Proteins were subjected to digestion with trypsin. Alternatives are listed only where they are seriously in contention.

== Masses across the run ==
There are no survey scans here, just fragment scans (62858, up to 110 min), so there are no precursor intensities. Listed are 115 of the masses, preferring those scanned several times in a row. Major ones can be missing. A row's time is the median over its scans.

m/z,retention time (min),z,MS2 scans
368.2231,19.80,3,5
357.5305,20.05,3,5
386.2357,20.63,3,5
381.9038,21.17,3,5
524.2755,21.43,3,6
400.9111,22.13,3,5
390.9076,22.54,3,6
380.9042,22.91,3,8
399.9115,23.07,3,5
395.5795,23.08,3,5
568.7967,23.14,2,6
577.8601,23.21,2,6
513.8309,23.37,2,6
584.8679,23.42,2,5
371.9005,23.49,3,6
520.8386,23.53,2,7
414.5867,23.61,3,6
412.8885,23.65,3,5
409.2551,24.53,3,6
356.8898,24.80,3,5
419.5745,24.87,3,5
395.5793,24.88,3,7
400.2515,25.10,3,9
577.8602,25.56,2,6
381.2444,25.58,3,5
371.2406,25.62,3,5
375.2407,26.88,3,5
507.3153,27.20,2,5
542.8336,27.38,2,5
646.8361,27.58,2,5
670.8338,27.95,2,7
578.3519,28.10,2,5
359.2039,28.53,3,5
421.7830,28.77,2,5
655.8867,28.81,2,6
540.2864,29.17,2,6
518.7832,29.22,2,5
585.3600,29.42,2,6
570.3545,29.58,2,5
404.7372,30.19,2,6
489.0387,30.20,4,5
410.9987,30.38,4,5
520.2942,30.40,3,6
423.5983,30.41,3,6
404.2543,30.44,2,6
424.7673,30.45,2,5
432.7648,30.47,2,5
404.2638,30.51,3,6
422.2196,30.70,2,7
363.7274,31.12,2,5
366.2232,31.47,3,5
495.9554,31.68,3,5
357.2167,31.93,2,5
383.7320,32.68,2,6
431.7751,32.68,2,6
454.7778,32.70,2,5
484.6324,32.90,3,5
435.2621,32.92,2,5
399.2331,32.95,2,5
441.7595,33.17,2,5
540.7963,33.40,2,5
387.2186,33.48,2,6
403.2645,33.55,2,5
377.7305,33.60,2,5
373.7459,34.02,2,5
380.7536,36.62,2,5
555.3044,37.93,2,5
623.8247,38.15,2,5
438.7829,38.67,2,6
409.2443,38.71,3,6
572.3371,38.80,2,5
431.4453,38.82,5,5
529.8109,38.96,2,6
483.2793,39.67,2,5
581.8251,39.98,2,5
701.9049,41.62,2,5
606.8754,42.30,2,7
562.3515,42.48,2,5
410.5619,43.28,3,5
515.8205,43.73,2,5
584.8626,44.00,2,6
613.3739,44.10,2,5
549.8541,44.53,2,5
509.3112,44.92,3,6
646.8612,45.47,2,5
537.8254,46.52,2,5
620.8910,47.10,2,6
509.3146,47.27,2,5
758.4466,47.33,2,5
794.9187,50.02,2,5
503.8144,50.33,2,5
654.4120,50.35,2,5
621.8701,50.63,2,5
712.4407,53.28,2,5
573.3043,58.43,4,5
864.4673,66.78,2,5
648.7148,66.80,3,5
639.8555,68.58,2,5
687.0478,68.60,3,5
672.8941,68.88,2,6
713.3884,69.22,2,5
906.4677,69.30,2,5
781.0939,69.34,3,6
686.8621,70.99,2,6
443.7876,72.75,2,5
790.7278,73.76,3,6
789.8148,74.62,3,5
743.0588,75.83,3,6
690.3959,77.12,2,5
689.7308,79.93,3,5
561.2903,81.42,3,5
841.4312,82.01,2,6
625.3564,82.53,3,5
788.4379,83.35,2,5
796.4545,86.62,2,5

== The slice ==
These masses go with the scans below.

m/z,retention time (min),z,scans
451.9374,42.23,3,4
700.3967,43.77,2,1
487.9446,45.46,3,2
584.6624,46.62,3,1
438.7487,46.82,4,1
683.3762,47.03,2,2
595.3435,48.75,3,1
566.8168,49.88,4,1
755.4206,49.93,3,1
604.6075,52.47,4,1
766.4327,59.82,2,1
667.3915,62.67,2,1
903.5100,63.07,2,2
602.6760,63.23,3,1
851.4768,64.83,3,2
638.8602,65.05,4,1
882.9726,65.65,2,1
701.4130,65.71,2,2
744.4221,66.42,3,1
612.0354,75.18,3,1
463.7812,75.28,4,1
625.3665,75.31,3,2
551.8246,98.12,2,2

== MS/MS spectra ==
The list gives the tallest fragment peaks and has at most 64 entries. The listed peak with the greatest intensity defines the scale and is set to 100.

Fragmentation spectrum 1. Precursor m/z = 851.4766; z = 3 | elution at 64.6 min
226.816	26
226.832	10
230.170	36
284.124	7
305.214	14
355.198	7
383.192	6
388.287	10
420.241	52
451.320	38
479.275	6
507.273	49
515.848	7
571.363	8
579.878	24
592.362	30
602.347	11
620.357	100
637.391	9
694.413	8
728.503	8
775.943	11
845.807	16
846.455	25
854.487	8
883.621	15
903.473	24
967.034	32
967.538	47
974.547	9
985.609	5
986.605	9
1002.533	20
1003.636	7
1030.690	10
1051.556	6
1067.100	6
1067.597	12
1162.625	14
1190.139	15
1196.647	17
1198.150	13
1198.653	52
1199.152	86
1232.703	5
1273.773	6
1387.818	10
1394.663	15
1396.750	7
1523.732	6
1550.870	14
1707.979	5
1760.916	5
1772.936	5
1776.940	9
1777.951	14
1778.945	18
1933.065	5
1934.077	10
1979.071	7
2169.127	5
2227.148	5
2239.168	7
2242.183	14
Candidate peptides:
1. [TMTpro]-DSLPEGVYNDQFK[TMTpro]K[TMTpro] (firm)
Labelled peaks:
284.124,internal-PEG
305.214,cleaved tag
383.192,internal-PEGV
420.241,b1
451.320,y1
479.275,a2
507.273,b2
515.848,y3 2+
571.363,y4-NH3 2+
579.878,y4 2+
592.362,a3
602.347,b3-H2O
620.357,b3
637.391,y5 2+
694.413,y6 2+
775.943,y7 2+
845.807,p-NH3 3+
846.455,b5
883.621,y2
903.473,b6
967.034,y11 2+
967.538,y11 2+ 13C
974.547,a7
1002.533,b7
1030.690,y3
1051.556,b13 2+
1067.100,y13 2+
1067.597,y13 2+ 13C
1273.773,y5
1387.818,y6
1394.663,b10
1550.870,y7
1933.065,y11
1934.077,y11 13C

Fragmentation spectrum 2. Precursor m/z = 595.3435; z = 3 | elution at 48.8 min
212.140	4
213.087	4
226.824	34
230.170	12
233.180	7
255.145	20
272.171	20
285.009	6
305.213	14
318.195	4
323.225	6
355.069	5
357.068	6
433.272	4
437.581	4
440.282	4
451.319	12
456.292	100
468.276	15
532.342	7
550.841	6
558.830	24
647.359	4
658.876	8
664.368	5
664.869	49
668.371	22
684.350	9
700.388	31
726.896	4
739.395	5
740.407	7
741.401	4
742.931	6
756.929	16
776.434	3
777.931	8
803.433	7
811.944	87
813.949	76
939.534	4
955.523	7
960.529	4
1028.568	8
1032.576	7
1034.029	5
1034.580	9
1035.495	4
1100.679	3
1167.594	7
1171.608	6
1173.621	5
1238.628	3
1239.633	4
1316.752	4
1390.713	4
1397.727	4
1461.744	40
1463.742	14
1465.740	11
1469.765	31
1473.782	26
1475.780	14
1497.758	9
Candidate peptides:
1. [TMTpro]-YSEK[TMTpro]PDAIPR (firm)
Labelled peaks:
255.145,y2-NH3
272.171,y2
305.213,cleaved tag
440.282,a1
456.292,y4
468.276,b1
550.841,y7 2+
558.830,b4 2+
658.876,y9 2+
664.869,b6 2+
668.371,y6
684.350,b3
700.388,b7 2+
756.929,b8 2+
1100.679,y7
1316.752,y9

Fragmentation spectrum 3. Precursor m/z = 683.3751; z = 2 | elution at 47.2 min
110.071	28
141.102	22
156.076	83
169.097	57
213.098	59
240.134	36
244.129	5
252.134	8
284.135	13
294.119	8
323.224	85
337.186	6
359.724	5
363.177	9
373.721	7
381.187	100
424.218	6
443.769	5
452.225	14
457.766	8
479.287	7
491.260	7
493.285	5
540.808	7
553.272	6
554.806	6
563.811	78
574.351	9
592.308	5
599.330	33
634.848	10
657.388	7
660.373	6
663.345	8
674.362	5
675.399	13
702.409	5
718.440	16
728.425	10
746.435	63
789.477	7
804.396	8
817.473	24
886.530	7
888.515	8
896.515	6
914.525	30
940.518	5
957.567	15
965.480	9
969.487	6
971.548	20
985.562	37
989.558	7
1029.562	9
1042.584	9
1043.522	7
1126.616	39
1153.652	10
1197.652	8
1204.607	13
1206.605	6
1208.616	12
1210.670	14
Candidate peptides:
1. [TMTpro]-PAAPATTAPAGH (firm)
Labelled peaks:
110.071,immonium H
156.076,y1
213.098,y2
240.134,internal-AAP
284.135,y3
363.177,y4-H2O
381.187,y4
452.225,y5
553.272,y6
804.396,y9-H2O
886.530,a7
896.515,b7-H2O
914.525,b7
957.567,a8
985.562,b8
1153.652,b10
1210.670,b11

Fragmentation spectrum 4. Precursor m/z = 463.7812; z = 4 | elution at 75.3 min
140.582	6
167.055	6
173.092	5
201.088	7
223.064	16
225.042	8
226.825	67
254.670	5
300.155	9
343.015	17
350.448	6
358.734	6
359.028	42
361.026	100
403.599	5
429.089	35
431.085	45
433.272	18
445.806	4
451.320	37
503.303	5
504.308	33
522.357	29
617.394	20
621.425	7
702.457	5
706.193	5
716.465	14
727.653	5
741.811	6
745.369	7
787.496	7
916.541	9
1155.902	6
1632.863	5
Candidate peptides:
1. [TMTpro]-QAIVAEVSEVAK[TMTpro] (firm)
Labelled peaks:
300.155,internal-VAE
433.272,b1
451.320,y1
504.308,b2
522.357,y2
617.394,b3
621.425,y3
716.465,b4
787.496,b5
916.541,b6

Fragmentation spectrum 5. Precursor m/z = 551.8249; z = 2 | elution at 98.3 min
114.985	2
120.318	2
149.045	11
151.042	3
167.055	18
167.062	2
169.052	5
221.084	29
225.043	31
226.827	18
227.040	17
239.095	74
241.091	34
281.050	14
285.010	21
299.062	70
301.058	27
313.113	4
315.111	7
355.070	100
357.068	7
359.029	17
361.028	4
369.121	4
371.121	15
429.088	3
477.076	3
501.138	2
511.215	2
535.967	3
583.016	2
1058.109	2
Candidate peptides: no peptide assigned

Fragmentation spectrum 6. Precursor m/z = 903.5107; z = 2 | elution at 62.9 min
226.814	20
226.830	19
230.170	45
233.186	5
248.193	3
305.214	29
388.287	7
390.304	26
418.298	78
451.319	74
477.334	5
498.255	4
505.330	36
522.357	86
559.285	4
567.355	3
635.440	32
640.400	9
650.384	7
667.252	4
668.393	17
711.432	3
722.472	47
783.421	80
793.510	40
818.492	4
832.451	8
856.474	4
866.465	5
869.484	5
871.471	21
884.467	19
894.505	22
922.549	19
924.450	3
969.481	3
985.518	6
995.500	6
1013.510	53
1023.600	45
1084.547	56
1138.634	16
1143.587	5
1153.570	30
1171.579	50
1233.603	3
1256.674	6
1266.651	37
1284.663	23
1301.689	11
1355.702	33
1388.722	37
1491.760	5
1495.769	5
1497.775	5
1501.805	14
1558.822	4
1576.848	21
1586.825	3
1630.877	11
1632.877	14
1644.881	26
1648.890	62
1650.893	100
Candidate peptides:
1. [TMTpro]-LSYDTEASIAK[TMTpro] (firm)
Labelled peaks:
305.214,cleaved tag
390.304,a1
418.298,b1
451.319,y1
477.334,a2
505.330,b2
522.357,y2
635.440,y3
640.400,a3
650.384,b3-H2O
668.393,b3
722.472,y4
783.421,b4
793.510,y5
856.474,a5
866.465,b5-H2O
884.467,b5
894.505,p-H2O 2+
922.549,y6
985.518,a6
995.500,b6-H2O
1013.510,b6
1023.600,y7
1084.547,b7
1138.634,y8
1143.587,a8
1153.570,b8-H2O
1171.579,b8
1256.674,a9
1266.651,b9-H2O
1284.663,b9
1301.689,y9
1355.702,b10
1388.722,y10

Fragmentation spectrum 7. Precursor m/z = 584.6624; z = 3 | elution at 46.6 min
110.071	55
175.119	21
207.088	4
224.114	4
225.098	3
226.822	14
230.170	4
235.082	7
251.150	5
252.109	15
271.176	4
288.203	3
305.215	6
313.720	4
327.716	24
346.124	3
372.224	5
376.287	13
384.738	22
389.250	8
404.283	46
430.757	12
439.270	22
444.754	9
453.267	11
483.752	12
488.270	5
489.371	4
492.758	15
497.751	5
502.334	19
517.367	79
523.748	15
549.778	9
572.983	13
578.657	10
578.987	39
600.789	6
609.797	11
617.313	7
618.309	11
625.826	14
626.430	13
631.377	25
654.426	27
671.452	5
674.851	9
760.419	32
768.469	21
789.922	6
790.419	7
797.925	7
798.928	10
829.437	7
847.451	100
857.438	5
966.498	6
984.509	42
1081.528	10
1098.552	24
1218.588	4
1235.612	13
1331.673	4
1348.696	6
Candidate peptides:
1. [TMTpro]-VLHNHSEELTLR (firm)
Labelled peaks:
110.071,immonium H
175.119,y1
207.088,internal-HS-H2O
224.114,internal-HN-CO
225.098,internal-HS
251.150,internal-LH
252.109,internal-HN
271.176,y2-NH3
288.203,y2
305.215,cleaved tag
327.716,b3 2+
346.124,internal-SEE
372.224,y3-NH3
376.287,a1
384.738,b4 2+
389.250,y3
404.283,b1
444.754,b5-NH3 2+
453.267,b5 2+
483.752,y8-H2O 2+
488.270,b6-NH3 2+
489.371,a2
492.758,y8 2+
502.334,y4
517.367,b2
549.778,y9 2+
578.657,p-H2O 3+
578.987,p-NH3 3+
609.797,y10-NH3 2+
617.313,b8-NH3 2+
618.309,y10 2+
625.826,b8 2+
626.430,a3
631.377,y5
654.426,b3
674.851,y11 2+
760.419,y6
768.469,b4
829.437,y7-H2O
847.451,y7
966.498,y8-H2O
984.509,y8
1081.528,y9-NH3
1098.552,y9
1218.588,y10-NH3
1235.612,y10
1331.673,y11-NH3
1348.696,y11

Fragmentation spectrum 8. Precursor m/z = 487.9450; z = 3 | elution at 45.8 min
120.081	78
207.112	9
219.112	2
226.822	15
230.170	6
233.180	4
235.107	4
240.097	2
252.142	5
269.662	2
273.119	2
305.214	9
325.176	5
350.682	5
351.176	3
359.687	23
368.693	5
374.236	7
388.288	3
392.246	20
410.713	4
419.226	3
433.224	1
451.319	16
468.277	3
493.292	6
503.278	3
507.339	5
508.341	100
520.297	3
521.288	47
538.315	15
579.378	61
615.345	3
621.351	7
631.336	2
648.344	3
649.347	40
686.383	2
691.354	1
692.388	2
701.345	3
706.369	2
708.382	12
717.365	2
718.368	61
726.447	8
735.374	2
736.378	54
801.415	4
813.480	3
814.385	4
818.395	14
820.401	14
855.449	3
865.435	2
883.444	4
Candidate peptides:
1. [TMTpro]-SEQSFAGK[TMTpro] (firm)
Labelled peaks:
120.081,immonium F
207.112,internal-SF-CO
219.112,internal-FA
235.107,internal-SF
305.214,cleaved tag
392.246,b1
451.319,y1
493.292,a2
503.278,b2-H2O
508.341,y2
521.288,b2
579.378,y3
621.351,a3
631.336,b3-H2O
649.347,b3
708.382,a4
718.368,b4-H2O
726.447,y4
736.378,b4
813.480,y5
855.449,a5
865.435,b5-H2O
883.444,b5

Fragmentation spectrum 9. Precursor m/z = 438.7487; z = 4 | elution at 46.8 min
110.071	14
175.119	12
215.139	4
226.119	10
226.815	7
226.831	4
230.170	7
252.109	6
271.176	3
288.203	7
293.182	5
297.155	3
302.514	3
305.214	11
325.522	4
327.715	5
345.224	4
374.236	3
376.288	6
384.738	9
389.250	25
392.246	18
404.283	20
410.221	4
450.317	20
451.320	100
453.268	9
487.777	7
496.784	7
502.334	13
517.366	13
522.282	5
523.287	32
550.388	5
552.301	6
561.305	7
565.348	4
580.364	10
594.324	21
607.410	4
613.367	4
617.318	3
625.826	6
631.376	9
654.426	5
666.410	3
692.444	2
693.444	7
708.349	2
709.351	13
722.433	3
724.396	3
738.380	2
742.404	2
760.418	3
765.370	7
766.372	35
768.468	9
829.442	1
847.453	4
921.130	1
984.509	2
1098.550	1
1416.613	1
The same neutral mass as scan 7, in a different charge state and at about the same time. Shared peaks include that scan's y2, y3, y4, y5, y6, y7, y8 and y9.
Candidate peptides:
1. [TMTpro]-VLHNHSEELTLR (firm)
Labelled peaks:
110.071,immonium H
175.119,y1
271.176,y2-NH3
288.203,y2
302.514,b5 3+
305.214,cleaved tag
327.715,b3 2+
376.288,a1
384.738,b4 2+
389.250,y3
404.283,b1
453.268,b5 2+
487.777,b6-H2O 2+
496.784,b6 2+
502.334,y4
517.366,b2
552.301,b7-H2O 2+
561.305,b7 2+
613.367,y5-H2O
617.318,b8-NH3 2+
625.826,b8 2+
631.376,y5
654.426,b3
742.404,y6-H2O
760.418,y6
768.468,b4
829.442,y7-H2O
847.453,y7
984.509,y8
1098.550,y9

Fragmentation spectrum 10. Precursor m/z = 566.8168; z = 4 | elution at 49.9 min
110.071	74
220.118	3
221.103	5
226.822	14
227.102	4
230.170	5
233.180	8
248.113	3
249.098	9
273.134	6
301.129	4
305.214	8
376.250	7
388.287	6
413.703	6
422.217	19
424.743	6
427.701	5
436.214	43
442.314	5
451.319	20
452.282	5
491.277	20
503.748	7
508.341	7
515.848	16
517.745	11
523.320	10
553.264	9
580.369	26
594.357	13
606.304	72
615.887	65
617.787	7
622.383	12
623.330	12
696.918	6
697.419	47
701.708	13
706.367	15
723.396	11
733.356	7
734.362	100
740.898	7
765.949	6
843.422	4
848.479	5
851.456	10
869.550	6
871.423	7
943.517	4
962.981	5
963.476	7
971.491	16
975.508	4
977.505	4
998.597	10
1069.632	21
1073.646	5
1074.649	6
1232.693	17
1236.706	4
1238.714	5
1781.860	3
Candidate peptides:
1. [TMTpro]-ADDQHYAEFK[TMTpro]K[TMTpro] (firm)
Labelled peaks:
110.071,immonium H
273.134,internal-HY-CO
301.129,internal-HY
305.214,cleaved tag
376.250,b1
427.701,b5-NH3 2+
436.214,b5 2+
442.314,y2 2+
451.319,y1
491.277,b2
515.848,y3 2+
517.745,b6 2+
553.264,b7 2+
580.369,y4 2+
606.304,b3
615.887,y5 2+
617.787,b8 2+
697.419,y6 2+
706.367,a4
734.362,b4
765.949,y7 2+
843.422,a5
871.423,b5
Likely co-fragmented peptide: [TMTpro]-FAAEQPENGK[TMTpro] (3+), giving y2 508.341, b2 523.320, b3 594.357, y3 622.383, b4 723.396, y5 848.479, b5 851.456

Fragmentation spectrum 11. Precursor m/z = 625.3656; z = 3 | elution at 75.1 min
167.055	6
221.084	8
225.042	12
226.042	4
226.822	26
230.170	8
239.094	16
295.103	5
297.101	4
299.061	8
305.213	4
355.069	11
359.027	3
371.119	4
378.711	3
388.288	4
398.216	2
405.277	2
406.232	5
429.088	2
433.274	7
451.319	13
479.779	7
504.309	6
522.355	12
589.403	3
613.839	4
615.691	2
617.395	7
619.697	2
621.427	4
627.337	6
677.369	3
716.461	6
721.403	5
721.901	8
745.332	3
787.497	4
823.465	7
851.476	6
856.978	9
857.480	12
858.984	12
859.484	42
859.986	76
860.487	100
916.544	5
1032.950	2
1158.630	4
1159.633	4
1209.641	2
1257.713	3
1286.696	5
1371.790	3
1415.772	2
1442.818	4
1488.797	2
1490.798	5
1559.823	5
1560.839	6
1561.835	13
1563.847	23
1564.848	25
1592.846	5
Relative to scan 4, the neutral mass is about 21.98 Da heavier. Recurring here: that scan's b2, b3, b4, b5, b6, y1, y2 and y3.
Candidate peptides:
1. [TMTpro]-QAIVAEVSEVAK[TMTpro] + a sodium ion in place of a proton (+21.982 Da) (site open) (good)
Labelled peaks:
305.213,cleaved tag
405.277,a1
433.274,b1
451.319,y1
479.779,y6 2+
504.309,b2
522.355,y2
589.403,a3
617.395,b3
619.697,p-NH3 3+
621.427,y3
716.461,b4
721.403,y11 2+
721.901,y11 2+ 13C
787.497,b5
859.484,y5
916.544,b6
1158.630,y8
1159.633,y8 13C
1257.713,y9

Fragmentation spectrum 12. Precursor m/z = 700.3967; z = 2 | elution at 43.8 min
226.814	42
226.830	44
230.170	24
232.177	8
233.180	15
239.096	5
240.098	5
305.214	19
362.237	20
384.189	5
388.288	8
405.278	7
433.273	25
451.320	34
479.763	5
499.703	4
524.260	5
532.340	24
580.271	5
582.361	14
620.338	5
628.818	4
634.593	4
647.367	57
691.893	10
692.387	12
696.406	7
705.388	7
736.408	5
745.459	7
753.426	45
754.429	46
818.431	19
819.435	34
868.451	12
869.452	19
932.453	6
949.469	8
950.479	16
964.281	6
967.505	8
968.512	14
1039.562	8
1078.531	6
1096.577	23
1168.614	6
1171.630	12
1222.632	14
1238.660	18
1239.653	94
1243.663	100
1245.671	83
Candidate peptides:
1. [TMTpro]-GAVDGNMK[TMTpro] (firm)
Labelled peaks:
305.214,cleaved tag
362.237,b1
405.278,a2
433.273,b2
451.320,y1
532.340,b3
582.361,y2
647.367,b4
696.406,y3
753.426,y4
818.431,b6
868.451,y5
932.453,b7-NH3
949.469,b7

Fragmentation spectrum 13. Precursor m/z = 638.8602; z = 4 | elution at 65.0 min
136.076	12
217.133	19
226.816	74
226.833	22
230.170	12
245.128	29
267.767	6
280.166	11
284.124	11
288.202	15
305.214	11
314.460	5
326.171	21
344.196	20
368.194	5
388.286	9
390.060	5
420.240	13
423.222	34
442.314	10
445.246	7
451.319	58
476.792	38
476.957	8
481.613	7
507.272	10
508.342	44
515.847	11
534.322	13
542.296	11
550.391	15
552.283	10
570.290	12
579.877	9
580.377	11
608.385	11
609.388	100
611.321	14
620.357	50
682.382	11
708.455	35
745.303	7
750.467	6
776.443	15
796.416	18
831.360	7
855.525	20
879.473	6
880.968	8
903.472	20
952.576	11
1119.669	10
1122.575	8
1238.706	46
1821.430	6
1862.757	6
The same neutral mass as scan 1, in a different charge state and at about the same time. The peaks in common include scan 1's b1, b2, b3, b6, y1, y3 2+ and y4 2+.
Candidate peptides:
1. [TMTpro]-DSLPEGVYNDQFK[TMTpro]K[TMTpro] (firm)
Labelled peaks:
136.076,immonium Y
305.214,cleaved tag
420.240,b1
442.314,y2 2+
451.319,y1
507.272,b2
515.847,y3 2+
579.877,y4 2+
580.377,y4 2+ 13C
620.357,b3
903.472,b6

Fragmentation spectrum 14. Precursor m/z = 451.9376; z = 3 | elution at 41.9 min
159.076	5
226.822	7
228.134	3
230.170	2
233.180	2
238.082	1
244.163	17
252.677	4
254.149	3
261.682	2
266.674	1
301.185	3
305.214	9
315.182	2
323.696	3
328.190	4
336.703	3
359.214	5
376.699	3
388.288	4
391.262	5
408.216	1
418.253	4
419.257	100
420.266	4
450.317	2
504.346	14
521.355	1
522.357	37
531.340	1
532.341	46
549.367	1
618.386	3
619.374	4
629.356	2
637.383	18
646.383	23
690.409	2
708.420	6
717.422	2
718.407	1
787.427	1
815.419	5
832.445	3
Candidate peptides:
1. [TMTpro]-NINADAK[TMTpro] (firm)
Labelled peaks:
228.134,internal-IN
261.682,y2 2+
305.214,cleaved tag
391.262,a1
419.257,b1
504.346,a2
522.357,y2
532.341,b2
618.386,a3
619.374,y3-H2O
629.356,b3-NH3
637.383,y3
646.383,b3
690.409,y4-H2O
708.420,y4
717.422,b4
815.419,b5-NH3
832.445,b5

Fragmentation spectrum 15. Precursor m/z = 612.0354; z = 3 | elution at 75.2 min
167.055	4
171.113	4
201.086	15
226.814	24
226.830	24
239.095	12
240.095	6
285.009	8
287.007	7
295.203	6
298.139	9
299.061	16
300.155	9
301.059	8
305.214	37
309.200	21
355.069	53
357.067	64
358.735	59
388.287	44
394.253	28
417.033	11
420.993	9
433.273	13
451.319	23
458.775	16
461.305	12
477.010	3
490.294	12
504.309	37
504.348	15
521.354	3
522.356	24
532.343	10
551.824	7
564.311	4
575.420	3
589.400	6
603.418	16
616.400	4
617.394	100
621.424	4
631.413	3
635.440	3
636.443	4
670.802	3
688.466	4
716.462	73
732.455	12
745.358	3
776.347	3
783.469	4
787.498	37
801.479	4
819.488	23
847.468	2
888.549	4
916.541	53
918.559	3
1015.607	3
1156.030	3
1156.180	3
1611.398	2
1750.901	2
Compared with scan 4, this peptide measures about 18.01 Da lighter. Recurring here: scan 4's b2, b3, b4, b5, b6, y1, y2 and y3.
Candidate peptides:
1. [TMTpro]-QAIVAEVSE[Dehydrated]VAK[TMTpro] (good)
Labelled peaks:
298.139,internal-VSE[Dehydrated]
300.155,internal-VAE
305.214,cleaved tag
433.273,b1
451.319,y1
504.309,b2
504.348,y2-H2O
522.356,y2
589.400,a3
603.418,y3-H2O
617.394,b3
621.424,y3
688.466,a4
716.462,b4
732.455,y4
787.498,b5
801.479,y5-H2O
819.488,y5
888.549,a6
916.541,b6
918.559,y6
1015.607,b7

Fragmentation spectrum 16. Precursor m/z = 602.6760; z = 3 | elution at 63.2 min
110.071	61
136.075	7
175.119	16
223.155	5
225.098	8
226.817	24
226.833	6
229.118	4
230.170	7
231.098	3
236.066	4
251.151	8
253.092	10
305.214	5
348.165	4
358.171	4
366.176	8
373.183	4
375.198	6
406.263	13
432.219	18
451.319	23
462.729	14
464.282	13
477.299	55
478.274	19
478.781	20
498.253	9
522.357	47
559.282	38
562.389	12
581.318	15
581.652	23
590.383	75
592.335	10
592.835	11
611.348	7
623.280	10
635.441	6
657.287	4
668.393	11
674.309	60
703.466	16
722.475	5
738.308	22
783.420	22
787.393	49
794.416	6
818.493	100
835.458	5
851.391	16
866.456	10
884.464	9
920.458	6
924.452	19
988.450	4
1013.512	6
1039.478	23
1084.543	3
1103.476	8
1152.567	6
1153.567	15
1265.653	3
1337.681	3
The same neutral mass as scan 6, in a different charge state and at about the same time. The peaks in common include scan 6's b4, b5, b6, b7, y1, y2, y3 and y4.
Candidate peptides:
1. [TMTpro]-LSYDTEASIAK[TMTpro] (firm)
Labelled peaks:
136.075,immonium Y
305.214,cleaved tag
451.319,y1
522.357,y2
635.441,y3
668.393,b3
722.475,y4
783.420,b4
866.456,b5-H2O
884.464,b5
1013.512,b6
1084.543,b7
1153.567,b8-H2O
1337.681,b10-H2O

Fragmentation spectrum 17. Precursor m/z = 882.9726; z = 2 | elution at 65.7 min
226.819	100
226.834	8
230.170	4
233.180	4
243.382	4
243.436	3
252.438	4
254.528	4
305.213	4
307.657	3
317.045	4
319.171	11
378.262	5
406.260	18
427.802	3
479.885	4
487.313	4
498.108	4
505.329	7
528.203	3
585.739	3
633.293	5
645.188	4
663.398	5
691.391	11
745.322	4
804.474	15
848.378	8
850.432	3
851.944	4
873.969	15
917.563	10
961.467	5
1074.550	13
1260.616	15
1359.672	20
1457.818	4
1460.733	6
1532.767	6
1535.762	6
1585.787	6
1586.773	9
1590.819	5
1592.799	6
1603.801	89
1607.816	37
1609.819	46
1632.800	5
Candidate peptides:
1. [TMTpro]-TVGELLSQANEGSR (firm)
Labelled peaks:
305.213,cleaved tag
319.171,y3
378.262,a1
406.260,b1
487.313,b2-H2O
505.329,b2
633.293,y6
663.398,a4
691.391,b4
804.474,b5
848.378,y8
873.969,p-H2O 2+
917.563,b6
961.467,y9
1074.550,y10
1260.616,y12
1359.672,y13
1590.819,b13

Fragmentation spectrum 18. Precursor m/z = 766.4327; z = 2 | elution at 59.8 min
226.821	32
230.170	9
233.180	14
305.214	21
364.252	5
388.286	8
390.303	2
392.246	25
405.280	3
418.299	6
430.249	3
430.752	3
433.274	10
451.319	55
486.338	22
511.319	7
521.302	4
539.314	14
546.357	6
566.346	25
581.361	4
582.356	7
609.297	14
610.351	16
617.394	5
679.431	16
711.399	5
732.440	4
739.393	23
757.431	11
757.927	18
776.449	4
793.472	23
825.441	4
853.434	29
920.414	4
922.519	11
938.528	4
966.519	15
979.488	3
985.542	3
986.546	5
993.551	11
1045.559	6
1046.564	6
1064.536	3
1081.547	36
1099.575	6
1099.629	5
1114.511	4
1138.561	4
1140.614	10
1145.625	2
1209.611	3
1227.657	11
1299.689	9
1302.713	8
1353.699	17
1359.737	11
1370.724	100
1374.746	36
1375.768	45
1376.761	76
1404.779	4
Candidate peptides:
1. [TMTpro]-SFAENLDK[TMTpro] (firm)
Labelled peaks:
305.214,cleaved tag
364.252,a1
392.246,b1
451.319,y1
511.319,a2
521.302,b2-H2O
539.314,b2
566.346,y2
582.356,a3
610.351,b3
679.431,y3
711.399,a4
739.393,b4
757.431,p-H2O 2+
757.927,p-NH3 2+
776.449,y4-NH3
793.472,y4
825.441,a5
853.434,b5
922.519,y5
938.528,a6
966.519,b6
993.551,y6
1081.547,b7
1140.614,y7

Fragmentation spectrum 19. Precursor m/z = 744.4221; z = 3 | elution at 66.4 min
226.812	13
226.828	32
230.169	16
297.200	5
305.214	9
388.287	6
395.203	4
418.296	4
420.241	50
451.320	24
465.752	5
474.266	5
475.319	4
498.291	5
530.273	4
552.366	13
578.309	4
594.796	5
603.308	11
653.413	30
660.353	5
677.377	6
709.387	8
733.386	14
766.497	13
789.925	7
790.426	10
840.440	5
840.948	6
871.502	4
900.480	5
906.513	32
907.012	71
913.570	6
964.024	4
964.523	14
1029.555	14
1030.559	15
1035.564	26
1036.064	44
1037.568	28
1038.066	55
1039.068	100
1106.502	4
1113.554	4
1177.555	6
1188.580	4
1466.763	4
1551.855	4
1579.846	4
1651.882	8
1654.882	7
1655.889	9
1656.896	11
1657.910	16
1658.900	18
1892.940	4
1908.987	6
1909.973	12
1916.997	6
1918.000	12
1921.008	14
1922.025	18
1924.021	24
Candidate peptides:
1. [TMTpro]-N[Deamidated]ASVNREELFITTK[TMTpro] (firm)
Labelled peaks:
305.214,cleaved tag
420.241,b1
451.320,y1
465.752,b6-NH3 2+
474.266,b6 2+
530.273,b7-NH3 2+
552.366,y2
578.309,b3
594.796,b8-NH3 2+
603.308,b8 2+
653.413,y3
660.353,b4-NH3
677.377,b4
733.386,b10 2+
766.497,y4
789.925,b11 2+
790.426,b11 2+ 13C
840.440,b12 2+
840.948,b12 2+ 13C
906.513,y13 2+
913.570,y5
1188.580,b8-NH3

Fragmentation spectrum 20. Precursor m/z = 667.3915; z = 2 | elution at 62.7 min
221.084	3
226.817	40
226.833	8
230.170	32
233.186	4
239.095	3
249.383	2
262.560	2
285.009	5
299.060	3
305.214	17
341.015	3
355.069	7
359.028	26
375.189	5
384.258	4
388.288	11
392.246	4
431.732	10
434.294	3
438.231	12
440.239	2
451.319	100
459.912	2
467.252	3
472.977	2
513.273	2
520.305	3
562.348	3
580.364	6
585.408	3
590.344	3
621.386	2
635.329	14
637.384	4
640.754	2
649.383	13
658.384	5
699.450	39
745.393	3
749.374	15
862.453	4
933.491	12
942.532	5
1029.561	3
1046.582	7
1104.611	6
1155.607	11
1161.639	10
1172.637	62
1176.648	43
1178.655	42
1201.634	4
Candidate peptides:
1. [TMTpro]-SGADNLALLR (firm)
Labelled peaks:
305.214,cleaved tag
384.258,y3-NH3
392.246,b1
520.305,b3
585.408,y5
635.329,b4
658.384,p-H2O 2+
699.450,y6
749.374,b5
862.453,b6
933.491,b7
942.532,y9
1029.561,b8-NH3
1046.582,b8

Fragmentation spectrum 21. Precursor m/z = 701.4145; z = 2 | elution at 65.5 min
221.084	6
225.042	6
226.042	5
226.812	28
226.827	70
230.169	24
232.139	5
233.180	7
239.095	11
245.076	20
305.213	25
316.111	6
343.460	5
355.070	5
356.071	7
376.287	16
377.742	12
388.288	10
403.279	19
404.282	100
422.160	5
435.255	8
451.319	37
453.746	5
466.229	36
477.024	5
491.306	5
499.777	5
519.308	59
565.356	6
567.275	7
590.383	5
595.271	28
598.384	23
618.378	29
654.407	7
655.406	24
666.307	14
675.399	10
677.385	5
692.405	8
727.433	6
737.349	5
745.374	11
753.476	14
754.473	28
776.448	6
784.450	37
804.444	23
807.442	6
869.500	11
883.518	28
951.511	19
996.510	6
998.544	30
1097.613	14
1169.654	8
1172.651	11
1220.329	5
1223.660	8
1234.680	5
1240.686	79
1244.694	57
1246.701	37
Candidate peptides:
1. [TMTpro]-VDVGEFK[TMTpro] (firm)
Labelled peaks:
305.213,cleaved tag
376.287,a1
404.282,b1
451.319,y1
499.777,y6 2+
519.308,b2
590.383,a3
598.384,y2
618.378,b3
675.399,b4
692.405,p-H2O 2+
727.433,y3
776.448,a5
784.450,y4
804.444,b5
883.518,y5
951.511,b6
998.544,y6

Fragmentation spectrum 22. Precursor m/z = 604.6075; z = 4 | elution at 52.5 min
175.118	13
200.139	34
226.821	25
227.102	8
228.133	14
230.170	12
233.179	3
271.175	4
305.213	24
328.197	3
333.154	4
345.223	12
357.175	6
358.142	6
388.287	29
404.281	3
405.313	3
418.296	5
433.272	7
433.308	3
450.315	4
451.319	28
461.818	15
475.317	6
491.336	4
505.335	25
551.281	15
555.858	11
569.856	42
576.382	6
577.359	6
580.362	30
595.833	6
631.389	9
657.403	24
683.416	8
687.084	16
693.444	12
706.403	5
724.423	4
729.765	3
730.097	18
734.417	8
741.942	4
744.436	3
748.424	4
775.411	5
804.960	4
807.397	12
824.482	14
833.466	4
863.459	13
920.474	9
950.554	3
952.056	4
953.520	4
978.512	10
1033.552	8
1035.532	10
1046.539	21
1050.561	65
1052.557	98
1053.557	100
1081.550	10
Candidate peptides:
1. NLESGK[TMTpro]K[TMTpro]PEMIEK[TMTpro] (firm)
Labelled peaks:
200.139,a2
228.133,b2
305.213,cleaved tag
357.175,b3
358.142,internal-PEM
433.308,y1-H2O
451.319,y1
577.359,internal-SGK[TMTpro]
580.362,y2
683.416,b7 2+
687.084,y10 3+
693.444,y3
706.403,internal-ESGK[TMTpro]
730.097,y11 3+
741.942,y7 2+
824.482,y4
953.520,y5
1033.552,y6-NH3

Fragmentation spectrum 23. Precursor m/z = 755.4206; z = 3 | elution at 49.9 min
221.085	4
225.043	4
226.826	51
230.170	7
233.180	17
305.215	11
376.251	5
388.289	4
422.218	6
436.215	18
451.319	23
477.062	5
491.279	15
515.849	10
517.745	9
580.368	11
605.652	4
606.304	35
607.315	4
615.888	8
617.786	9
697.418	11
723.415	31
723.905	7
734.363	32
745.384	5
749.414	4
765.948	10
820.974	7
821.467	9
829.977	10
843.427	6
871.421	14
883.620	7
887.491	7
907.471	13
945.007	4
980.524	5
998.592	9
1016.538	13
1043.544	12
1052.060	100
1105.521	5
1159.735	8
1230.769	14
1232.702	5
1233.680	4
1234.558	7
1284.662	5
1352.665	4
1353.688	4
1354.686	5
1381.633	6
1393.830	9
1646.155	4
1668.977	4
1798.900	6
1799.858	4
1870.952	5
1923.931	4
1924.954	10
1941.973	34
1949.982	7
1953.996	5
Same neutral mass as scan 10, in a different charge state and at about the same time. Recurring here: scan 10's b6 2+, b8 2+, y1, y3 2+, y4 2+, y5 2+, y6 2+ and y7 2+.
Candidate peptides:
1. [TMTpro]-ADDQHYAEFK[TMTpro]K[TMTpro] (firm)
Labelled peaks:
305.215,cleaved tag
376.251,b1
436.215,b5 2+
451.319,y1
491.279,b2
515.849,y3 2+
517.745,b6 2+
580.368,y4 2+
606.304,b3
615.888,y5 2+
617.786,b8 2+
697.418,y6 2+
734.363,b4
749.414,p-H2O 3+
765.948,y7 2+
820.974,y8-H2O 2+
821.467,y8-NH3 2+
829.977,y8 2+
843.427,a5
871.421,b5
883.620,y2
887.491,y9 2+
907.471,b10 2+
945.007,y10 2+
1105.521,b7
1159.735,y4
1230.769,y5
1234.558,b8
1381.633,b9
1393.830,y6

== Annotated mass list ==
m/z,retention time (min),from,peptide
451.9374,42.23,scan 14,[TMTpro]-NINADAK[TMTpro]
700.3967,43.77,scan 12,[TMTpro]-GAVDGNMK[TMTpro]
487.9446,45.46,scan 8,[TMTpro]-SEQSFAGK[TMTpro]
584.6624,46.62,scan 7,[TMTpro]-VLHNHSEELTLR
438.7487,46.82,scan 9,[TMTpro]-VLHNHSEELTLR
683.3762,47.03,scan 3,[TMTpro]-PAAPATTAPAGH
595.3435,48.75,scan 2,[TMTpro]-YSEK[TMTpro]PDAIPR
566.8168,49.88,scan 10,[TMTpro]-ADDQHYAEFK[TMTpro]K[TMTpro]
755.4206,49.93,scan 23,[TMTpro]-ADDQHYAEFK[TMTpro]K[TMTpro]
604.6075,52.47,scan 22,NLESGK[TMTpro]K[TMTpro]PEMIEK[TMTpro]
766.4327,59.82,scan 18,[TMTpro]-SFAENLDK[TMTpro]
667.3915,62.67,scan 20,[TMTpro]-SGADNLALLR
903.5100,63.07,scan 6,[TMTpro]-LSYDTEASIAK[TMTpro]
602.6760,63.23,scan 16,[TMTpro]-LSYDTEASIAK[TMTpro]
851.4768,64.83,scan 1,[TMTpro]-DSLPEGVYNDQFK[TMTpro]K[TMTpro]
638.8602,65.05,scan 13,[TMTpro]-DSLPEGVYNDQFK[TMTpro]K[TMTpro]
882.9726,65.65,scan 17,[TMTpro]-TVGELLSQANEGSR
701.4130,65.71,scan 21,[TMTpro]-VDVGEFK[TMTpro]
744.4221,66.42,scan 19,[TMTpro]-N[Deamidated]ASVNREELFITTK[TMTpro]
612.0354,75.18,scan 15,[TMTpro]-QAIVAEVSE[Dehydrated]VAK[TMTpro]
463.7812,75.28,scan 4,[TMTpro]-QAIVAEVSEVAK[TMTpro]
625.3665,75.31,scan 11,[TMTpro]-QAIVAEVSEVAK[TMTpro] with a sodium ion in place of a proton (+21.982 Da); the site is not settled
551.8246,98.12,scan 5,not assigned